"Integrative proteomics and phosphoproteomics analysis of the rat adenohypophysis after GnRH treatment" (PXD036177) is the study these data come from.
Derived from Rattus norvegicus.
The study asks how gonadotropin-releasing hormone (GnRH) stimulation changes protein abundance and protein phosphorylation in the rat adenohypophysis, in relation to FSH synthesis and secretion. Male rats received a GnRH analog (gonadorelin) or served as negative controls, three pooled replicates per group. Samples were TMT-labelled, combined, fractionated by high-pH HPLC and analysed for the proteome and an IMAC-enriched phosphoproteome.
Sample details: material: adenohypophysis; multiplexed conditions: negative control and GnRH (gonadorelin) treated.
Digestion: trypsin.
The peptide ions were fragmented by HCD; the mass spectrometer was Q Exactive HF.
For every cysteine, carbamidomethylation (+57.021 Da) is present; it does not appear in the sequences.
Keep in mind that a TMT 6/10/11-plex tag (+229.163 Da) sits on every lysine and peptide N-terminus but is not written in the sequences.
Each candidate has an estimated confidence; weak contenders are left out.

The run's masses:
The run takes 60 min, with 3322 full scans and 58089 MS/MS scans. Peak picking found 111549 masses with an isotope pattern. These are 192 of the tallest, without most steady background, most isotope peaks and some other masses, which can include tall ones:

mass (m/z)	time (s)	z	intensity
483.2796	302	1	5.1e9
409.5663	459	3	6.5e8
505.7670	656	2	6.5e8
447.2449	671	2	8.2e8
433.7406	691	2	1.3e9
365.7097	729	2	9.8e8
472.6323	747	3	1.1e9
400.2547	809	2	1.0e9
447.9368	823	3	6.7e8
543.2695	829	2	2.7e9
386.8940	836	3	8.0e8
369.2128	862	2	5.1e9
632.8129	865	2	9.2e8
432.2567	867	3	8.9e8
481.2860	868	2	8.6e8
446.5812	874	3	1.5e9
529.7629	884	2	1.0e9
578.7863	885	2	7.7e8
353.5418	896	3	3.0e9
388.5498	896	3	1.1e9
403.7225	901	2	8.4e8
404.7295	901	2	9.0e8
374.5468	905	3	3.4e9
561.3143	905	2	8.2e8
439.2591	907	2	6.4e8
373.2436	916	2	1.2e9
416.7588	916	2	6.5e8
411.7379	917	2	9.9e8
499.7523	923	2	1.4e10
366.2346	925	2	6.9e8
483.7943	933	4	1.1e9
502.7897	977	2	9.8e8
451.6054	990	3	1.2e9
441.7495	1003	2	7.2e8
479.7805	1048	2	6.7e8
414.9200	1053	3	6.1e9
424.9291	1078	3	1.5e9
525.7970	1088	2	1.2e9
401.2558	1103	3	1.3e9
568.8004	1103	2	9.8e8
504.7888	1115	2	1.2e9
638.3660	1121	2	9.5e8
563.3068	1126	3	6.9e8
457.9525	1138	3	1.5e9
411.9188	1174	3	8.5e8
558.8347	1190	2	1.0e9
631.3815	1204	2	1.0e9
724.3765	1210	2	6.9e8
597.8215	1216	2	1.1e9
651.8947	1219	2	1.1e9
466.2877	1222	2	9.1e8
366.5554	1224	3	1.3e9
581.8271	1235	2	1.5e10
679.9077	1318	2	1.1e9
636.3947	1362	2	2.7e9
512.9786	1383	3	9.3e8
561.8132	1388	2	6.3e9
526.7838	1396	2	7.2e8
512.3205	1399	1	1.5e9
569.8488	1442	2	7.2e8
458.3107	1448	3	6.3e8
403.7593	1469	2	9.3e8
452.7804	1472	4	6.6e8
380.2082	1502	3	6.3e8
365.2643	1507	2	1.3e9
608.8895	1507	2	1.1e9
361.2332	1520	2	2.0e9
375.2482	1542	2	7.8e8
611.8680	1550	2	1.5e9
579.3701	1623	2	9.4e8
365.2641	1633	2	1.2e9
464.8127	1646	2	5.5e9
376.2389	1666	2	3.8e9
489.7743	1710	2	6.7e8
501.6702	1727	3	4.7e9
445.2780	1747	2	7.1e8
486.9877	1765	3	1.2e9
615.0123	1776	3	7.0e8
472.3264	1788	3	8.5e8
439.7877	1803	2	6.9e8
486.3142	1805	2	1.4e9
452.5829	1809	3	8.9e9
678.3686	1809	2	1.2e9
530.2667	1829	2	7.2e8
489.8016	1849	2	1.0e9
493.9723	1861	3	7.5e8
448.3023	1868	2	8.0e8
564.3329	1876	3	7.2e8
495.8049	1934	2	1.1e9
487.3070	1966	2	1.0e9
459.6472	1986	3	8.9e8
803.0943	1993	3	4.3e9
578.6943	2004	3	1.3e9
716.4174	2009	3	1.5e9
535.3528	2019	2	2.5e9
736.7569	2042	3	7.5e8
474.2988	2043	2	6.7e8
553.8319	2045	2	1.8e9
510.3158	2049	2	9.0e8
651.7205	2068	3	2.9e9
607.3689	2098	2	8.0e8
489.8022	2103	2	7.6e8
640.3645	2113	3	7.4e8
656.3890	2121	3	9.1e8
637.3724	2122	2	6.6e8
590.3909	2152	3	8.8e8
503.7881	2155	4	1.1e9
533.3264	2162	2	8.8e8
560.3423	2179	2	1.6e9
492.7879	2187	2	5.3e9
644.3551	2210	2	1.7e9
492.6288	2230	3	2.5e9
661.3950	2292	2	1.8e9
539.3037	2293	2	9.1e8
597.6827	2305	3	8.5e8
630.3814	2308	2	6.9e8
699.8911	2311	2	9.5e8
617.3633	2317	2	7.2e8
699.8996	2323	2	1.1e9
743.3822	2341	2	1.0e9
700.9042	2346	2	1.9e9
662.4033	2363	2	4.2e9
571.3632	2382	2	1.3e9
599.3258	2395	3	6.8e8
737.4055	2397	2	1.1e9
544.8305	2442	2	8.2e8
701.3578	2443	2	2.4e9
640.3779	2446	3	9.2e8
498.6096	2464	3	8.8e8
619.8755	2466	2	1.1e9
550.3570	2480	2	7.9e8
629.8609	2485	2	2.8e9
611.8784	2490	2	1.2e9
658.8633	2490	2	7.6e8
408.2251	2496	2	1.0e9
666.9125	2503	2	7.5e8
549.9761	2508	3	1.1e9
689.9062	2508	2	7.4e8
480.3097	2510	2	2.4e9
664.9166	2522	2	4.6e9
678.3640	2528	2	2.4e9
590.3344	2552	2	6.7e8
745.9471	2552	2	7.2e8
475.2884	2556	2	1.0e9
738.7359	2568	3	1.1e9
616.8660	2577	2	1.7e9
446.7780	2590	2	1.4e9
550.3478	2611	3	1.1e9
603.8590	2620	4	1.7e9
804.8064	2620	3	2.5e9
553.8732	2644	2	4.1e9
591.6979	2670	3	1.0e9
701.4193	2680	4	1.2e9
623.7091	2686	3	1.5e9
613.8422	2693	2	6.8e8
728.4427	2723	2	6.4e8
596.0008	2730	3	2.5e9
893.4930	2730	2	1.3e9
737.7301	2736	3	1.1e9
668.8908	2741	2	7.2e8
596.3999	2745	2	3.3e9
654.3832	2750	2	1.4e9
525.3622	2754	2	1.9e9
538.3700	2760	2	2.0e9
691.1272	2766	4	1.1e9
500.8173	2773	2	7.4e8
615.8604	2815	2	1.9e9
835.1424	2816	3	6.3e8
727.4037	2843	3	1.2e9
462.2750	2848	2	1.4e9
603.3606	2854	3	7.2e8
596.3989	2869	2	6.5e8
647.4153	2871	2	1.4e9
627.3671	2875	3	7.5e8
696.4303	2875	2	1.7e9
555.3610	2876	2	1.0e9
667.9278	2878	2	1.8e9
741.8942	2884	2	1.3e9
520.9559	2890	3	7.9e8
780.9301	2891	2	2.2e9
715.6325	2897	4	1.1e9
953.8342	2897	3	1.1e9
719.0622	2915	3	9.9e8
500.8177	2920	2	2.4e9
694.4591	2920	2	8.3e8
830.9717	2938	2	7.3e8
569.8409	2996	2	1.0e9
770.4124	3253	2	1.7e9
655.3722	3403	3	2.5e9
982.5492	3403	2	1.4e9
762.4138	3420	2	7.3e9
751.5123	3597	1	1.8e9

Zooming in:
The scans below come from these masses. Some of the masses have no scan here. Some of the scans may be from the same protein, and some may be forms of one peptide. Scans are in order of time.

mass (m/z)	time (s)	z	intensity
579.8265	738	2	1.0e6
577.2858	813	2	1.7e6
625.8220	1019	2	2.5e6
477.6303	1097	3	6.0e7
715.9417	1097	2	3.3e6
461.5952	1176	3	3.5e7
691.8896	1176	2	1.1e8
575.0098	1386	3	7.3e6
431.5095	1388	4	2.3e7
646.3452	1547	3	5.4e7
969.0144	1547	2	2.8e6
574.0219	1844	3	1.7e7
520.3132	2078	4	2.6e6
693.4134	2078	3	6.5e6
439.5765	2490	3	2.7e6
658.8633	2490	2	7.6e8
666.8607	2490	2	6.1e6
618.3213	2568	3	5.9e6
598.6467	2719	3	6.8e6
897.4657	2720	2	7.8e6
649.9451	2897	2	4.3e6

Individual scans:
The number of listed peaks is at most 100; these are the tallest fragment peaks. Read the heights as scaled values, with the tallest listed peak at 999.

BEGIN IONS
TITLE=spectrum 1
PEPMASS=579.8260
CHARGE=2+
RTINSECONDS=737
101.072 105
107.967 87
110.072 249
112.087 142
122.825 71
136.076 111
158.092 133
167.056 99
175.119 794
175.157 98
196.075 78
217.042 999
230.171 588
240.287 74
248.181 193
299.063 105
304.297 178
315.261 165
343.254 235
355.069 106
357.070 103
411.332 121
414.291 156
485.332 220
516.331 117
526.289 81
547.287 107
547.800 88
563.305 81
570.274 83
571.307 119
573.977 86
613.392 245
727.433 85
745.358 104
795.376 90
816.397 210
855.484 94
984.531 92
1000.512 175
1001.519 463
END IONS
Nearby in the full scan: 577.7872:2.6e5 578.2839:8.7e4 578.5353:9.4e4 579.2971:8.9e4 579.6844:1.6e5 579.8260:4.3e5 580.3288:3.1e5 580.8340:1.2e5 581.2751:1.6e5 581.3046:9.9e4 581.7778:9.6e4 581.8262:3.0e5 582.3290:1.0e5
Matched peaks: [(101.072, "immonium Q"), (112.087, "immonium R-NH3"), (158.092, "y1-NH3"), (175.119, "y1"), (230.171, "intact tag"), (315.261, "a1"), (343.254, "b1"), (414.291, "b2"), (485.332, "b3"), (571.307, "parent-NH3 2+"), (613.392, "b4"), (727.433, "b5"), (745.358, "y6"), (816.397, "y7"), (855.484, "b6"), (984.531, "b7")]
Sequences that fit:
1. LAAQNQER (secure)
Protein: cAMP regulated phosphoprotein 21 (Arpp21, A0A0G2JVX9)

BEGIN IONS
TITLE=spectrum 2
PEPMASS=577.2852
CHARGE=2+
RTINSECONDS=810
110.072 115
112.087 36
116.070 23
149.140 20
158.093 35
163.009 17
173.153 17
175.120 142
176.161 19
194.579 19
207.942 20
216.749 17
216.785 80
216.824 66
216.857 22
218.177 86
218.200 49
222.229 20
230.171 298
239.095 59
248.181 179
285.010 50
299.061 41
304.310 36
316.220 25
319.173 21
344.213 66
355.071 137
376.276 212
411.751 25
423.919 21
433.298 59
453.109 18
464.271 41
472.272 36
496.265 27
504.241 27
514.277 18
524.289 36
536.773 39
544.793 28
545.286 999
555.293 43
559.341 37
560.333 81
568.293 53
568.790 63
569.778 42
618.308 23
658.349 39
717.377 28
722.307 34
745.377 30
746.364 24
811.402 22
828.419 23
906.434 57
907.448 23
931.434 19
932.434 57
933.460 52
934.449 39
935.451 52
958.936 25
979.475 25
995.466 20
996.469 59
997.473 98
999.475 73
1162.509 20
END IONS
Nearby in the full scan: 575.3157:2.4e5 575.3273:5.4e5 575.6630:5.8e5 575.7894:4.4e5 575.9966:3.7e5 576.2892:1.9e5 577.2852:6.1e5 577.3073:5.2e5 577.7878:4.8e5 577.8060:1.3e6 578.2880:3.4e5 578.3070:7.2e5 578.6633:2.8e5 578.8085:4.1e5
Matched peaks: -
Sequences that fit: none found

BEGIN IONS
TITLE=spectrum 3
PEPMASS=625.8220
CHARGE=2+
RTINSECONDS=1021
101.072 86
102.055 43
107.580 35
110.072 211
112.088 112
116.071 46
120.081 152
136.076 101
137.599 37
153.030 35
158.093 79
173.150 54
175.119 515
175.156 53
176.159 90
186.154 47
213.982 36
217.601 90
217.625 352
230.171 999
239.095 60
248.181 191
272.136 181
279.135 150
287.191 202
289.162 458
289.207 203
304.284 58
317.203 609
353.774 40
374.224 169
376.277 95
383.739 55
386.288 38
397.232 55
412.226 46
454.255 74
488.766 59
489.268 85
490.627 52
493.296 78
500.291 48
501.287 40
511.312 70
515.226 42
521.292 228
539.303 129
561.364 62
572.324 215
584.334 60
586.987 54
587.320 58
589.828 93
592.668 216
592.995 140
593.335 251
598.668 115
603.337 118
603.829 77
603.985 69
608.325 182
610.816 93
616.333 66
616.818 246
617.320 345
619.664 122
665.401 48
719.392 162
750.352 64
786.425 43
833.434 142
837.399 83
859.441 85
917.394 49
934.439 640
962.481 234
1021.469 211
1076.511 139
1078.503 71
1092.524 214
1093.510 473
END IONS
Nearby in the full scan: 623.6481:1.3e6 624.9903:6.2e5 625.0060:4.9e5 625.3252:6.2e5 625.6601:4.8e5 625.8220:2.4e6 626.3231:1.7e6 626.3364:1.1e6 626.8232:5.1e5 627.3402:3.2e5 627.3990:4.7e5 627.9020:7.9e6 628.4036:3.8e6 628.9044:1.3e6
Matched peaks: [(102.055, "immonium E"), (112.088, "immonium R-NH3"), (120.081, "immonium F"), (158.093, "y1-NH3"), (175.119, "y1"), (230.171, "intact tag"), (272.136, "y2-NH3"), (289.162, "y2"), (289.207, "a1"), (317.203, "b1"), (501.287, "b3"), (515.226, "y4-NH3"), (572.324, "b4"), (616.818, "parent-H2O 2+"), (617.320, "parent-H2O 2+ isotope"), (719.392, "b5"), (750.352, "y6"), (833.434, "b6"), (934.439, "y8"), (962.481, "b7"), (1076.511, "b8")]
Sequences that fit:
1. SPSAFNENR (secure)
Protein: Rab11 family-interacting protein 2 (Rab11fip2, A0A8I6A8W0)

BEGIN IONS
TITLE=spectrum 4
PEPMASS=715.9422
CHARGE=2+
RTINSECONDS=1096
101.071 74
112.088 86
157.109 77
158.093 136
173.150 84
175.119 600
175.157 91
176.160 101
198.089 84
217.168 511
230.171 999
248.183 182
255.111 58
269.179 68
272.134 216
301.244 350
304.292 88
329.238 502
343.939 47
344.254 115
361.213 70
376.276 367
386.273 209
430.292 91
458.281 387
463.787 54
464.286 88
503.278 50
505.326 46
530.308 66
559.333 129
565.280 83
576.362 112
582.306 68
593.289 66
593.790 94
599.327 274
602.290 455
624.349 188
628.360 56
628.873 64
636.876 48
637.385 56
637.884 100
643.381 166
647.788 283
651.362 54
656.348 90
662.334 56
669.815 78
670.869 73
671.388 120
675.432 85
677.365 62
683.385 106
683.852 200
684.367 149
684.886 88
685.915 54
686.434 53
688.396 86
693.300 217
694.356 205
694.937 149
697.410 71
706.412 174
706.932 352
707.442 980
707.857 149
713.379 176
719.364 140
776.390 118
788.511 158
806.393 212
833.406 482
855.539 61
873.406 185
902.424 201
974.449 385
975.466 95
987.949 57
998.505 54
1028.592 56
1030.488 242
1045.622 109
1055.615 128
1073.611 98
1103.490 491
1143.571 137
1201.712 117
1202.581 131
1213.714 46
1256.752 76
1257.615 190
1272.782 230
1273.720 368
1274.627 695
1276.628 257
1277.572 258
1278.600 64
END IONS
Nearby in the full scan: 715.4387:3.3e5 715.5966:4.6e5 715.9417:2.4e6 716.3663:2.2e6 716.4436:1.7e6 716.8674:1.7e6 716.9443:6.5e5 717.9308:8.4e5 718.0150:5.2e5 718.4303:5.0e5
Matched peaks: [(101.071, "immonium Q"), (112.088, "immonium R-NH3"), (230.171, "intact tag"), (376.276, "y1"), (386.273, "b1"), (463.787, "b6 2+"), (505.326, "y2"), (559.333, "y3-NH3"), (576.362, "y3"), (643.381, "b3"), (675.432, "y4"), (706.932, "parent-H2O 2+"), (707.442, "parent-NH3 2+"), (788.511, "y5"), (855.539, "b5"), (1028.592, "y7-NH3"), (1045.622, "y7"), (1055.615, "b7")]
Sequences that fit:
1. RQEIVAEK (probable)
Protein: Coronin (Coro1c, A6J220)

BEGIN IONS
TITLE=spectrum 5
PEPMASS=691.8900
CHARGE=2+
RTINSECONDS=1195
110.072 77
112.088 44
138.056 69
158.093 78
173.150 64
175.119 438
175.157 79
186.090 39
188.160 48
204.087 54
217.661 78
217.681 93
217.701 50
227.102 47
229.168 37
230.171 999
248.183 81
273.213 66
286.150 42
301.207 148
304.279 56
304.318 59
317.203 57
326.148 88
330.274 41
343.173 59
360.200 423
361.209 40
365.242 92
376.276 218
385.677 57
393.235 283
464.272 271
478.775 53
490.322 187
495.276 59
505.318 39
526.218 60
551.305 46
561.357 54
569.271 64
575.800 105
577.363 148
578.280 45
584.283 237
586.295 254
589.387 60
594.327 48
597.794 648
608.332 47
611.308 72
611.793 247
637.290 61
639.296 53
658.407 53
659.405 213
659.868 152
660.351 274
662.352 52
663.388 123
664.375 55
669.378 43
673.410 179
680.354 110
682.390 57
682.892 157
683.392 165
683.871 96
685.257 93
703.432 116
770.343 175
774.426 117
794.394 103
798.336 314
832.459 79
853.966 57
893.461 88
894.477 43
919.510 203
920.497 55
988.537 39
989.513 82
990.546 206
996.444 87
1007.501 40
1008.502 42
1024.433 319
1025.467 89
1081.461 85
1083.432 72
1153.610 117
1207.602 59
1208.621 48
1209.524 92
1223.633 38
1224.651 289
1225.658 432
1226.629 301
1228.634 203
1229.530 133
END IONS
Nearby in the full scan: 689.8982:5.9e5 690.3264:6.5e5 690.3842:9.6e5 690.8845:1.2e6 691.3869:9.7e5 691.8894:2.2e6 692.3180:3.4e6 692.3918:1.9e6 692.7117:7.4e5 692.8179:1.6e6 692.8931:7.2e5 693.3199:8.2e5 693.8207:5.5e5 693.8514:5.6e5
Matched peaks: [(230.171, "intact tag"), (365.242, "a1"), (376.276, "y1"), (393.235, "b1"), (464.272, "b2"), (490.322, "y2"), (551.305, "b3"), (589.387, "y3"), (680.354, "b4"), (682.892, "parent-H2O 2+"), (683.392, "parent-H2O 2+ isotope"), (703.432, "y4"), (794.394, "b5"), (893.461, "b6"), (919.510, "y6"), (990.546, "y7"), (1007.501, "b7"), (1008.502, "b7 isotope")]
Sequences that fit:
1. YASENVNK (secure)
Protein: Ras-related protein Rab-1A (Rab1A, Q6NYB7) (or a close relative)

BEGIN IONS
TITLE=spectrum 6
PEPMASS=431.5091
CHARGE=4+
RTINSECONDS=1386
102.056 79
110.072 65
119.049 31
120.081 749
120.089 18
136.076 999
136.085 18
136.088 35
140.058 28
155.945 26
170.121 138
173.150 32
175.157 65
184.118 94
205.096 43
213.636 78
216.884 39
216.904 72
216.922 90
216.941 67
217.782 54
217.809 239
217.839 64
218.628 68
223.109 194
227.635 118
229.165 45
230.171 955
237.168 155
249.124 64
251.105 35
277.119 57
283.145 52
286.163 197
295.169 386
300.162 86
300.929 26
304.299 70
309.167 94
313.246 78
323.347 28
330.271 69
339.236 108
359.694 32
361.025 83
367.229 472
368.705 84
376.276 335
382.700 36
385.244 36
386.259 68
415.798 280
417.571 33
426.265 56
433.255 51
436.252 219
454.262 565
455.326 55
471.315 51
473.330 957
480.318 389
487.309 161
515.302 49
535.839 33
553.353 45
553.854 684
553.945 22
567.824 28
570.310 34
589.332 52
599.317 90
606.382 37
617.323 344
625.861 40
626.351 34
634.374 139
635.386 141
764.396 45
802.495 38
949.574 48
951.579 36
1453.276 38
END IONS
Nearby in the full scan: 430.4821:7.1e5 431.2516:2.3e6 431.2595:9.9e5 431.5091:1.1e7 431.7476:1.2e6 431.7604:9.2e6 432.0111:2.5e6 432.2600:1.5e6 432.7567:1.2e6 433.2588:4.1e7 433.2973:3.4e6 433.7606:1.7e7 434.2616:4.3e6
Matched peaks: [(102.056, "immonium E"), (110.072, "immonium H"), (120.081, "immonium F"), (136.076, "immonium Y"), (184.118, "b1 2+"), (218.628, "b2-H2O 2+"), (223.109, "int(SY-CO)"), (227.635, "b2 2+"), (230.171, "intact tag"), (237.168, "y2 2+"), (249.124, "int(FE-CO)"), (251.105, "int(SY)"), (277.119, "int(FE)"), (300.162, "b3-H2O 2+"), (309.167, "b3 2+"), (339.236, "a1"), (367.229, "b1"), (376.276, "y1"), (382.700, "b4 2+"), (415.798, "y3 2+"), (417.571, "b6 3+"), (426.265, "a2"), (436.252, "b2-H2O"), (454.262, "b2"), (471.315, "y4-H2O 2+"), (473.330, "y2"), (480.318, "y4 2+"), (487.309, "int(EK)"), (553.854, "y5 2+"), (589.332, "a3"), (599.317, "b3-H2O"), (617.323, "b3"), (634.374, "int(FEK)"), (635.386, "y6 2+"), (764.396, "b4")]
Sequences that fit:
1. HSYFEKPK (secure)
Protein: Protein Red (Ik, Q66HG8)

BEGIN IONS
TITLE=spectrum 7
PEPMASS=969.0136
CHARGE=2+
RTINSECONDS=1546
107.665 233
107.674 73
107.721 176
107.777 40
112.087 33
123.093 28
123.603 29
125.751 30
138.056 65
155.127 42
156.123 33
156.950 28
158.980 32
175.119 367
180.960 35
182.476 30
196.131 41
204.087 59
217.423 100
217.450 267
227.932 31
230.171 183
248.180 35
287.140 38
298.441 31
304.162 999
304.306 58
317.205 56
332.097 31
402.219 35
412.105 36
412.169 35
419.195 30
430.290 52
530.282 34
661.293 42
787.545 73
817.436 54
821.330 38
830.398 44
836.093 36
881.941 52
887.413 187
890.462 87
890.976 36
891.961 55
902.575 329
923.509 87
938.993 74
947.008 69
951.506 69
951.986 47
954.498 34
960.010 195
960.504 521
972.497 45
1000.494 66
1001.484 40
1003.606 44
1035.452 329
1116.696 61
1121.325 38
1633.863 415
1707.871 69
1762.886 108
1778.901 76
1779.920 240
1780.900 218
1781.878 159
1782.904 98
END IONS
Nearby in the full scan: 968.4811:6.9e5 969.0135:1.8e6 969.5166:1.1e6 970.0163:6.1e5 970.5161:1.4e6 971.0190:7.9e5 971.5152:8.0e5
Matched peaks: [(112.087, "immonium R-NH3"), (175.119, "y1"), (230.171, "intact tag"), (287.140, "y2-NH3"), (304.162, "y2"), (317.205, "b1"), (419.195, "y3"), (430.290, "b2"), (661.293, "y5"), (787.545, "b3"), (817.436, "b10 2+"), (821.330, "y6"), (881.941, "b11 2+"), (902.575, "b4"), (960.010, "parent-H2O 2+"), (960.504, "parent-NH3 2+"), (1003.606, "b5"), (1035.452, "y8"), (1116.696, "b6"), (1633.863, "b10"), (1762.886, "b11")]
Sequences that fit:
1. SIKDTICNQDER (secure)
Protein: Coronin (Coro1c, A6J220)

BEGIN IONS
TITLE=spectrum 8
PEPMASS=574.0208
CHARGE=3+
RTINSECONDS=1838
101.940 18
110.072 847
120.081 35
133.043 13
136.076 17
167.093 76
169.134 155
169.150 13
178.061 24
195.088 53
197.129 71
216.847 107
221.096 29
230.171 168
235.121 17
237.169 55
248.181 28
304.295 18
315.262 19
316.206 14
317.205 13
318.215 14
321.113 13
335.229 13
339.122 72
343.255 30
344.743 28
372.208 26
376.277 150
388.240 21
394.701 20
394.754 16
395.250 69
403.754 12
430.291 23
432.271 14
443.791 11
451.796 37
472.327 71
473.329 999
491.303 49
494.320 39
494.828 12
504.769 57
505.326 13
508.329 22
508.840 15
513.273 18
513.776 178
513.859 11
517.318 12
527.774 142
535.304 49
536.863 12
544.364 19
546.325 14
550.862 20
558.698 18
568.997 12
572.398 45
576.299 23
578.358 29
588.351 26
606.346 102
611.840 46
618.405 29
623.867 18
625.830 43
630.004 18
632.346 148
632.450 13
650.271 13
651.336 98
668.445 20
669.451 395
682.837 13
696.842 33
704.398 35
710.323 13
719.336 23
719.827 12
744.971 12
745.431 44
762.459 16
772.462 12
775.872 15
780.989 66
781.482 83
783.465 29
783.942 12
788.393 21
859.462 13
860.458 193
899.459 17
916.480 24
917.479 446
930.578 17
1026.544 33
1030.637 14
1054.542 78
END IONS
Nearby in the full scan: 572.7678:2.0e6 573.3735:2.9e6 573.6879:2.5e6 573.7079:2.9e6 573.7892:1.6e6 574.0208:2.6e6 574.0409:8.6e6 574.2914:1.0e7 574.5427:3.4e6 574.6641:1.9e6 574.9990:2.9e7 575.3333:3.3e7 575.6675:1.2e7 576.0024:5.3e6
Matched peaks: [(133.043, "immonium C(cam)"), (230.171, "intact tag"), (237.169, "y2 2+"), (376.277, "y1"), (395.250, "b3 2+"), (451.796, "b4 2+"), (473.329, "y2"), (508.329, "b5 2+"), (544.364, "y3"), (588.351, "b6 2+"), (623.867, "b7 2+"), (704.398, "y4"), (772.462, "b3-NH3"), (930.578, "y6")]
Sequences that fit:
1. KSDLICAPK as its M+1 isotope (probable)
Protein: Coronin (Coro1c, A6J220)

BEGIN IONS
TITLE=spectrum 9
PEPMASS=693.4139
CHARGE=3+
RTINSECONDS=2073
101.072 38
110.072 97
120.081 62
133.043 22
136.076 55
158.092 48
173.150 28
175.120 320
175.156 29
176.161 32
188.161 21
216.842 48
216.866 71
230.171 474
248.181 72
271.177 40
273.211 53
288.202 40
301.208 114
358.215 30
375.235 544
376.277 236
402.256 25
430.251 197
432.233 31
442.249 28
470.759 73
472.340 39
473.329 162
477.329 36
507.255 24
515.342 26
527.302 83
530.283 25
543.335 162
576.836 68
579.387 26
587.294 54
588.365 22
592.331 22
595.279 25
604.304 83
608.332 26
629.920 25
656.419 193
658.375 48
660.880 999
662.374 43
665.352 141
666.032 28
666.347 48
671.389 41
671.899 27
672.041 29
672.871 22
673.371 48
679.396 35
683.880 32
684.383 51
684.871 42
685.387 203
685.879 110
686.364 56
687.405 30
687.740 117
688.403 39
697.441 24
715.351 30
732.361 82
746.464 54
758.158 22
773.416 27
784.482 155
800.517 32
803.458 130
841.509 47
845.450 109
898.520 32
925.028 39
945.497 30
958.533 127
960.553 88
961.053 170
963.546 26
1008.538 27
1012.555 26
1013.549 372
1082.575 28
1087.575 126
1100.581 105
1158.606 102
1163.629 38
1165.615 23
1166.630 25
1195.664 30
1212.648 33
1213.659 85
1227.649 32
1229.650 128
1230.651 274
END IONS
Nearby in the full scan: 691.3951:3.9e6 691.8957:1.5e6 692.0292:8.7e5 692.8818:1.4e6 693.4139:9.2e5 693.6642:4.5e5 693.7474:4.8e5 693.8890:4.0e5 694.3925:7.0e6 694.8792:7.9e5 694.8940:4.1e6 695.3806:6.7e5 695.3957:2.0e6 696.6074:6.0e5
Matched peaks: [(101.072, "immonium Q"), (120.081, "immonium F"), (230.171, "intact tag"), (376.277, "y1"), (472.340, "y4 2+"), (473.329, "y2"), (587.294, "b3"), (658.375, "a4"), (686.364, "b4"), (687.405, "parent-H2O 3+"), (687.740, "parent-NH3 3+"), (746.464, "y9 2+"), (803.458, "b10 2+"), (1230.651, "b9-H2O")]
Sequences that fit:
1. NNEVSFSQIKPK (probable)
Protein: protein-tyrosine-phosphatase (Ptprj, A0A0G2JXZ9)
Probably mixed in: AELLQGGDSLR, 2+, precursor 694.39. Ions: y1 175.120, y2 288.202, y3 375.235, b2 430.251, b3 543.335, y6 604.304, b4 656.419, y7 732.361, b5 784.482, y8 845.450, b7 898.520, y9 958.533, b8 1013.549, y10 1087.575, b9 1100.581, b10 1213.659

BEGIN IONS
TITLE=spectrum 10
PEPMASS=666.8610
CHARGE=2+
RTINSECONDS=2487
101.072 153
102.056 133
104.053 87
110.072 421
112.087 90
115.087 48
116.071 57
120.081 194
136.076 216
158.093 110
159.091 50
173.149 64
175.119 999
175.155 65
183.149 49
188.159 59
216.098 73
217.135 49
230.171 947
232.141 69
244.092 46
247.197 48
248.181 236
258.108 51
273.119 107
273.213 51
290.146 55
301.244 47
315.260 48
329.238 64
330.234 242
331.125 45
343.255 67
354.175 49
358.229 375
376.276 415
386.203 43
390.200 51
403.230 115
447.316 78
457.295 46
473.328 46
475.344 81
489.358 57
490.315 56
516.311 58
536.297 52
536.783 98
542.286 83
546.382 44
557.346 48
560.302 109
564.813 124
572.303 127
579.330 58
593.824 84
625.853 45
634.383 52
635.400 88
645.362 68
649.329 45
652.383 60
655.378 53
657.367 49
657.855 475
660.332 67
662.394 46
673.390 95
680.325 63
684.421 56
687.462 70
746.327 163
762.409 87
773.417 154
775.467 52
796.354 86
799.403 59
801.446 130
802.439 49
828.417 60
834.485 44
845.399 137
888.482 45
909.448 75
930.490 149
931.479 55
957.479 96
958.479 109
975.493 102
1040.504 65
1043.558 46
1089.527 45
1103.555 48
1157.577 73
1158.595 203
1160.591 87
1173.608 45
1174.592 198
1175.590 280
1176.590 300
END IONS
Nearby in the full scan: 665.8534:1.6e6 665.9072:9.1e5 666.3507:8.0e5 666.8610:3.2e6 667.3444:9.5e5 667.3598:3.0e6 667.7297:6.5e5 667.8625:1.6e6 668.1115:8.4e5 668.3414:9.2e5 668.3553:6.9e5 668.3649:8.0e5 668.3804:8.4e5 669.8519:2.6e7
Matched peaks: [(101.072, "immonium Q"), (102.056, "immonium E"), (112.087, "immonium R-NH3"), (158.093, "y1-NH3"), (159.091, "immonium W"), (175.119, "y1"), (230.171, "intact tag"), (273.119, "y2-NH3"), (290.146, "y2"), (330.234, "a1"), (358.229, "b1"), (386.203, "y3-NH3"), (403.230, "y3"), (560.302, "b2"), (655.378, "b3-H2O"), (657.855, "parent-H2O 2+"), (660.332, "y5"), (673.390, "b3"), (773.417, "y6"), (801.446, "b4"), (930.490, "b5"), (957.479, "y7-H2O"), (958.479, "y7-H2O isotope"), (975.493, "y7"), (1158.595, "b7")]
Sequences that fit:
1. QW[Oxidation]LQEIDR (probable)
Protein: Ras-related protein Rab-1A (Rab1A, Q6NYB7) (or a close relative)

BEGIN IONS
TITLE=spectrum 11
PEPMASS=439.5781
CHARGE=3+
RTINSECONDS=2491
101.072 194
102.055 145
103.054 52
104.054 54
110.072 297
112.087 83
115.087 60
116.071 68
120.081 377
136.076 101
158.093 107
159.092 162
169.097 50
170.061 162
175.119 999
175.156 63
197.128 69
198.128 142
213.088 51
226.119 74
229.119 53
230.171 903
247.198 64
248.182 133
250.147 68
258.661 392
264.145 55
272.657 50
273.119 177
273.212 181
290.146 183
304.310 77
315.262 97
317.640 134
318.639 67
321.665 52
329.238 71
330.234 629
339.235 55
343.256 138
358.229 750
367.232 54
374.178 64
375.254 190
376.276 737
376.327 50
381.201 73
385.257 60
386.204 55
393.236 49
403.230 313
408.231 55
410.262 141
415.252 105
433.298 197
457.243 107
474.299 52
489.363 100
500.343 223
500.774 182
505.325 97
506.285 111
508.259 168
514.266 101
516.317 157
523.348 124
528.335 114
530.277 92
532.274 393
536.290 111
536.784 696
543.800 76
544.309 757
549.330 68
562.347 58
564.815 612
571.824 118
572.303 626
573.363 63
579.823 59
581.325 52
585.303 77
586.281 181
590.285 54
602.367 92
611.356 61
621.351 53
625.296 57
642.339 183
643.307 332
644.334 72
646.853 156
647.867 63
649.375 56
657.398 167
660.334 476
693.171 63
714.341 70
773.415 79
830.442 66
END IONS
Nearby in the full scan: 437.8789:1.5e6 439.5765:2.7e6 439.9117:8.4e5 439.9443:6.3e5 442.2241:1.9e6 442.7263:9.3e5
Relative to scan 10, this peptide measures about 15.99 Da lighter. Recurring here: scan 10's b1, y1, y2, y3, y5 and y6. Shifted by that mass: scan 10's b2 to 544.309, b3 to 657.398.
Matched peaks: [(101.072, "immonium Q"), (102.055, "immonium E"), (112.087, "immonium R-NH3"), (158.093, "y1-NH3"), (159.092, "immonium W"), (175.119, "y1"), (230.171, "intact tag"), (273.119, "y2-NH3"), (290.146, "y2"), (321.665, "y5-H2O 2+"), (330.234, "a1"), (358.229, "b1"), (386.204, "y3-NH3"), (403.230, "y3"), (514.266, "y4-H2O"), (516.317, "a2"), (532.274, "y4"), (544.309, "b2"), (643.307, "y5-NH3"), (657.398, "b3"), (660.334, "y5"), (773.415, "y6")]
Sequences that fit:
1. QWLQEIDR (secure)
Protein: Ras-related protein Rab-1A (Rab1A, Q6NYB7) (or a close relative)

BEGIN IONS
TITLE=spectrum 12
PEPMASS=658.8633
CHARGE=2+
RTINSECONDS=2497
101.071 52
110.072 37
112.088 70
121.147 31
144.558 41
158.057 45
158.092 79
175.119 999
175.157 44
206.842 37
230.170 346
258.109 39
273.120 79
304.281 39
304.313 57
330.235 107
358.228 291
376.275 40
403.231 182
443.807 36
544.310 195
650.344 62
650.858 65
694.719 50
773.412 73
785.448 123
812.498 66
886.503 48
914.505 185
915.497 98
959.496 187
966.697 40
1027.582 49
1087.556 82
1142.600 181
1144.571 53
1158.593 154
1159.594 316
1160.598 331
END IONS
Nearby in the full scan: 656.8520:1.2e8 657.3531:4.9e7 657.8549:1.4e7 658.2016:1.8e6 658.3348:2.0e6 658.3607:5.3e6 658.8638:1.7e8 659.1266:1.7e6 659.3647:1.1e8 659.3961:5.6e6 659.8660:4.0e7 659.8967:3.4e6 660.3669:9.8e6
Same neutral mass as scan 11, in a different charge state and at about the same time. The peaks in common include that scan's b1, b2, y1, y3 and y6.
Matched peaks: [(101.071, "immonium Q"), (112.088, "immonium R-NH3"), (158.092, "y1-NH3"), (175.119, "y1"), (230.170, "intact tag"), (258.109, "int(QE)"), (273.120, "y2-NH3"), (330.235, "a1"), (358.228, "b1"), (403.231, "y3"), (544.310, "b2"), (650.344, "parent-NH3 2+"), (773.412, "y6"), (785.448, "b4"), (886.503, "a5"), (914.505, "b5"), (959.496, "y7"), (1027.582, "b6"), (1142.600, "b7")]
Sequences that fit:
1. QWLQEIDR (secure)
Protein: Ras-related protein Rab-1A (Rab1A, Q6NYB7) (or a close relative)

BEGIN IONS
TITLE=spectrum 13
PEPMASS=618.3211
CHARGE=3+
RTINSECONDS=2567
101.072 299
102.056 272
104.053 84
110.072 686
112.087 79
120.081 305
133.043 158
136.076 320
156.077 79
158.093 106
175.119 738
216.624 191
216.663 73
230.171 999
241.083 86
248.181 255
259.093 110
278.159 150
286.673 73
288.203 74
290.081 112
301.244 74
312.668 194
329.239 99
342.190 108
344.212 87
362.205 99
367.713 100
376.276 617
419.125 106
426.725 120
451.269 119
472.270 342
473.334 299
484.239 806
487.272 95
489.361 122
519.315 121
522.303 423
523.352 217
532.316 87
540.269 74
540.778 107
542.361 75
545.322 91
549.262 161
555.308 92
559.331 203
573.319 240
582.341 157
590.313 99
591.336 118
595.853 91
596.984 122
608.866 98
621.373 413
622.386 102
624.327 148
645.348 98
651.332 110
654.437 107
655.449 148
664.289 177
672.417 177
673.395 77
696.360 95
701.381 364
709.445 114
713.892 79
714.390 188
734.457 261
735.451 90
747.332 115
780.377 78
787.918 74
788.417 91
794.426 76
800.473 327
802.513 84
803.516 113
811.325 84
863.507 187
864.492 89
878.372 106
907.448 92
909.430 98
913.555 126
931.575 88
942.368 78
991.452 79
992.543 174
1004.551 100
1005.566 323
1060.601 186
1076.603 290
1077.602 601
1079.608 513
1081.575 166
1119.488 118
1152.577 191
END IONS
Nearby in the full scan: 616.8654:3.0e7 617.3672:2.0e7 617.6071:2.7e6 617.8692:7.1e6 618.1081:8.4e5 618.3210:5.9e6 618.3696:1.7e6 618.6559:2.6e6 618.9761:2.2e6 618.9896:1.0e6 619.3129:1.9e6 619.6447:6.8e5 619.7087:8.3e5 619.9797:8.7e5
Matched peaks: [(101.072, "immonium Q"), (102.056, "immonium E"), (112.087, "immonium R-NH3"), (133.043, "immonium C(cam)"), (136.076, "immonium Y"), (158.093, "y1-NH3"), (175.119, "y1"), (230.171, "intact tag"), (288.203, "y2"), (344.212, "b2"), (419.125, "int(CEE)"), (451.269, "y3"), (472.270, "b3"), (522.303, "y4"), (545.322, "a4"), (555.308, "b4-H2O"), (573.319, "b4"), (621.373, "y5"), (701.381, "b5"), (734.457, "y6"), (863.507, "y7"), (992.543, "y8"), (1119.488, "b8"), (1152.577, "y9")]
Sequences that fit:
1. GGQTQCEELVAYLR (secure)
Protein: Integrin subunit alpha V (Itgav, F1LZX9)

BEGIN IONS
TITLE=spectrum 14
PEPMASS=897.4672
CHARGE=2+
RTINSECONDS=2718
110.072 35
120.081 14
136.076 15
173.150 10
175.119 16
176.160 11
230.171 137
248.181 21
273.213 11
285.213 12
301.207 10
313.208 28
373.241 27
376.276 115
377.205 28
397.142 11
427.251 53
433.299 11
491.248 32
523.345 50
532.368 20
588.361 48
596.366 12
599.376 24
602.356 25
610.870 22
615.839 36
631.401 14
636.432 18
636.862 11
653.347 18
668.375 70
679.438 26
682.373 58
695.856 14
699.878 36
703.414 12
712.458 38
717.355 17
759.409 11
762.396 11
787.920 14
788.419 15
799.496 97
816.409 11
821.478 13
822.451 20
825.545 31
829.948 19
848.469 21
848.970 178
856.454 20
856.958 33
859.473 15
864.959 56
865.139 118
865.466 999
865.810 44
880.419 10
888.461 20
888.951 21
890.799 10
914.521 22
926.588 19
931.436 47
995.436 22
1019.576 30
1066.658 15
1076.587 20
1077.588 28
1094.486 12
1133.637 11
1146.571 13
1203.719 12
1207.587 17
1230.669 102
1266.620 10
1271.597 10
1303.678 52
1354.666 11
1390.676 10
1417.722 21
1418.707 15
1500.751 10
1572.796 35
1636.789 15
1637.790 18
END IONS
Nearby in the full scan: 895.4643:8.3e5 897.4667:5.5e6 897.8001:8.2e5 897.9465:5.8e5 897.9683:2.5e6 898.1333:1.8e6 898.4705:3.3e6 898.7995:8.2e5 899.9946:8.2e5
Matched peaks: [(120.081, "immonium F"), (136.076, "immonium Y"), (230.171, "intact tag"), (376.276, "y1"), (377.205, "b1"), (427.251, "b2-CH4SO"), (491.248, "b2"), (523.345, "y2"), (636.432, "y3"), (653.347, "b4-CH4SO"), (717.355, "b4"), (799.496, "y4"), (816.409, "b5-CH4SO"), (865.466, "parent-CH4SO 2+"), (880.419, "b5"), (888.461, "parent-H2O 2+"), (888.951, "parent-NH3 2+"), (914.521, "y5"), (931.436, "b6-CH4SO"), (995.436, "b6"), (1077.588, "y6"), (1207.587, "b8-CH4SO"), (1271.597, "b8"), (1303.678, "y8"), (1417.722, "y9")]
Sequences that fit:
1. M[Oxidation]NPEYDYLFK (secure)
Protein: Ras-related protein Rab-1A (Rab1A, Q6NYB7) (or a close relative)

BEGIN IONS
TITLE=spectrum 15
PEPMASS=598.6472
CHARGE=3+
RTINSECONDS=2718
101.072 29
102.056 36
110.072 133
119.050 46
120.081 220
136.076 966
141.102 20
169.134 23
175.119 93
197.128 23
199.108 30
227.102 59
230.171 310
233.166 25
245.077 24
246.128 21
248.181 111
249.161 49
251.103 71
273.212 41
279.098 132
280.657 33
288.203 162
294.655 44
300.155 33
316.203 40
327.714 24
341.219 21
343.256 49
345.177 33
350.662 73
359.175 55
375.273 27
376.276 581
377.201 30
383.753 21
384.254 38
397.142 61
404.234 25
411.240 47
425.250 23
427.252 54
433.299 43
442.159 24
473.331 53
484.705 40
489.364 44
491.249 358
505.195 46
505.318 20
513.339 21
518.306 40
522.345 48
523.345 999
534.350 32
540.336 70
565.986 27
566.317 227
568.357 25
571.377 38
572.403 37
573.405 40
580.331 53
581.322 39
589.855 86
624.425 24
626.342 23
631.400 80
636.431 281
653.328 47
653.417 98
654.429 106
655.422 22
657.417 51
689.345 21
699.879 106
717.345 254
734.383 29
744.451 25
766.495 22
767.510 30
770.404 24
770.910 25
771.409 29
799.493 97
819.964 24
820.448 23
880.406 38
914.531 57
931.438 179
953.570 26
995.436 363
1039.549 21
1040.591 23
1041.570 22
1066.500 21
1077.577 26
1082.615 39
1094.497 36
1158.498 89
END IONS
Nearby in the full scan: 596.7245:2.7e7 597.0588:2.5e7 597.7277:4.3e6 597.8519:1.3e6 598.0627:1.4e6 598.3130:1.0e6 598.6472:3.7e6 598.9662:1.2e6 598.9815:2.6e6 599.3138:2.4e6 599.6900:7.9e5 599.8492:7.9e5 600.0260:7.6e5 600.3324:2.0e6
Same neutral mass as scan 14, in a different charge state and at about the same time. The peaks in common include that scan's b4, b5, b6, y1, y2, y3, y4 and y6.
Matched peaks: [(102.056, "immonium E"), (120.081, "immonium F"), (136.076, "immonium Y"), (199.108, "int(PE-CO)"), (227.102, "int(PE)"), (230.171, "intact tag"), (251.103, "int(YD-CO)"), (279.098, "int(YD)"), (376.276, "y1"), (427.252, "b2-CH4SO"), (442.159, "int(YDY)"), (491.249, "b2"), (505.195, "int(PEYD)"), (523.345, "y2"), (636.431, "y3"), (717.345, "b4"), (799.493, "y4"), (880.406, "b5"), (931.438, "b6-CH4SO"), (995.436, "b6"), (1077.577, "y6"), (1094.497, "b7-CH4SO"), (1158.498, "b7")]
Sequences that fit:
1. M[Oxidation]NPEYDYLFK (secure)
Protein: Ras-related protein Rab-1A (Rab1A, Q6NYB7) (or a close relative)

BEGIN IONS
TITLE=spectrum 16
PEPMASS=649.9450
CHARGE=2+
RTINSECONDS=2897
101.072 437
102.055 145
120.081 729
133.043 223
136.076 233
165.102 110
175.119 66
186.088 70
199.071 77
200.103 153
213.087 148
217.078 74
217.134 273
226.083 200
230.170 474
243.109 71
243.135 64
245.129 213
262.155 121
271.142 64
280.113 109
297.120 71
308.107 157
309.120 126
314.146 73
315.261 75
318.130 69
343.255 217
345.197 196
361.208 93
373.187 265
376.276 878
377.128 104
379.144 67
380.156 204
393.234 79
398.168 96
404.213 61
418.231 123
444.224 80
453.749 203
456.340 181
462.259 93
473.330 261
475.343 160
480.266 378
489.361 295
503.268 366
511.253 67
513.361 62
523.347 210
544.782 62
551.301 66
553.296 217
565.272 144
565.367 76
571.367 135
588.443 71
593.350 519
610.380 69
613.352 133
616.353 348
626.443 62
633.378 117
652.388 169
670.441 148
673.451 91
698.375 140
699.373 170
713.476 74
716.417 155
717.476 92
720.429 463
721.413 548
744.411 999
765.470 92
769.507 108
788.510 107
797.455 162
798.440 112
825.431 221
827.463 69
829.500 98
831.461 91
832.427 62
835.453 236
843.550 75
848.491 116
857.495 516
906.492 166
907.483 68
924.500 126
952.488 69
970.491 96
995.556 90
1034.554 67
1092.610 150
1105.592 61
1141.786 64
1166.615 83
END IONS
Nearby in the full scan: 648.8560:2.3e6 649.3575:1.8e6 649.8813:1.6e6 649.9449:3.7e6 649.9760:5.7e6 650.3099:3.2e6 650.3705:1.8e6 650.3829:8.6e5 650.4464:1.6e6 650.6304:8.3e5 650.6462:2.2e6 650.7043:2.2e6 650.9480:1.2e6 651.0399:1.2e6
Matched peaks: [(230.170, "intact tag"), (315.261, "a1"), (343.255, "b1"), (376.276, "y1"), (456.340, "b2"), (473.330, "y2"), (513.361, "b3"), (626.443, "b4"), (673.451, "y4"), (713.476, "b5"), (769.507, "y5-NH3"), (843.550, "y6")]
Sequences that fit:
1. LIGISLPK (probable)
Protein: protein-tyrosine-phosphatase (Ptprj, A0A0G2JXZ9)

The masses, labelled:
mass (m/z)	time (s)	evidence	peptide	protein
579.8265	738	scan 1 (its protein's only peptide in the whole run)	LAAQNQER	Arpp21 (rests on one peptide)
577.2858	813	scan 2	unassigned	-
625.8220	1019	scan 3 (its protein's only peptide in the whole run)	SPSAFNENR	Rab11fip2 (rests on one peptide)
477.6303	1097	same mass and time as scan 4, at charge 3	RQEIVAEK	Coro1c
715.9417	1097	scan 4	RQEIVAEK	Coro1c
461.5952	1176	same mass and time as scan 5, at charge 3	YASENVNK	Rab1A (or a close relative)
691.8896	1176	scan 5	YASENVNK	Rab1A (or a close relative)
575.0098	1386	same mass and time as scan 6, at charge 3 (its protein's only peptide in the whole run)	HSYFEKPK	Ik (rests on one peptide)
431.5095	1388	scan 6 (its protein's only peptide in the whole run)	HSYFEKPK	Ik (rests on one peptide)
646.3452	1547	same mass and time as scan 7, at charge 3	SIKDTICNQDER	Coro1c
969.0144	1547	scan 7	SIKDTICNQDER	Coro1c
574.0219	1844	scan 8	KSDLICAPK as its M+1 isotope	Coro1c
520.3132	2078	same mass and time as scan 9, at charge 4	NNEVSFSQIKPK	Ptprj
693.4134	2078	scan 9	NNEVSFSQIKPK	Ptprj
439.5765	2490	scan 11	QWLQEIDR	Rab1A (or a close relative)
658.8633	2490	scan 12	QWLQEIDR	Rab1A (or a close relative)
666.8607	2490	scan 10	QW[Oxidation]LQEIDR	Rab1A (or a close relative)
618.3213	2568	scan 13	GGQTQCEELVAYLR	Itgav
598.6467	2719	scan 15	M[Oxidation]NPEYDYLFK	Rab1A (or a close relative)
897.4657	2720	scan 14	M[Oxidation]NPEYDYLFK	Rab1A (or a close relative)
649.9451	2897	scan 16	LIGISLPK	Ptprj

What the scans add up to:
- Scans 4, 7 and 8: 3 peptides of Coronin (Coro1c, A6J220). These scans cover residues 205-212, 419-427 and 450-461 of its 474 residues.
- Scans 5, 10, 11, 12, 14 and 15: 3 peptides of Ras-related protein Rab-1A (Rab1A, Q6NYB7). These scans cover residues 4-13 and 104-119 of its 205 residues. Each could also come from a close relative.
- Scans 9 and 16: 2 peptides of protein-tyrosine-phosphatase (Ptprj, A0A0G2JXZ9). These scans cover residues 1021-1032 and 1066-1073 of its 1353 residues.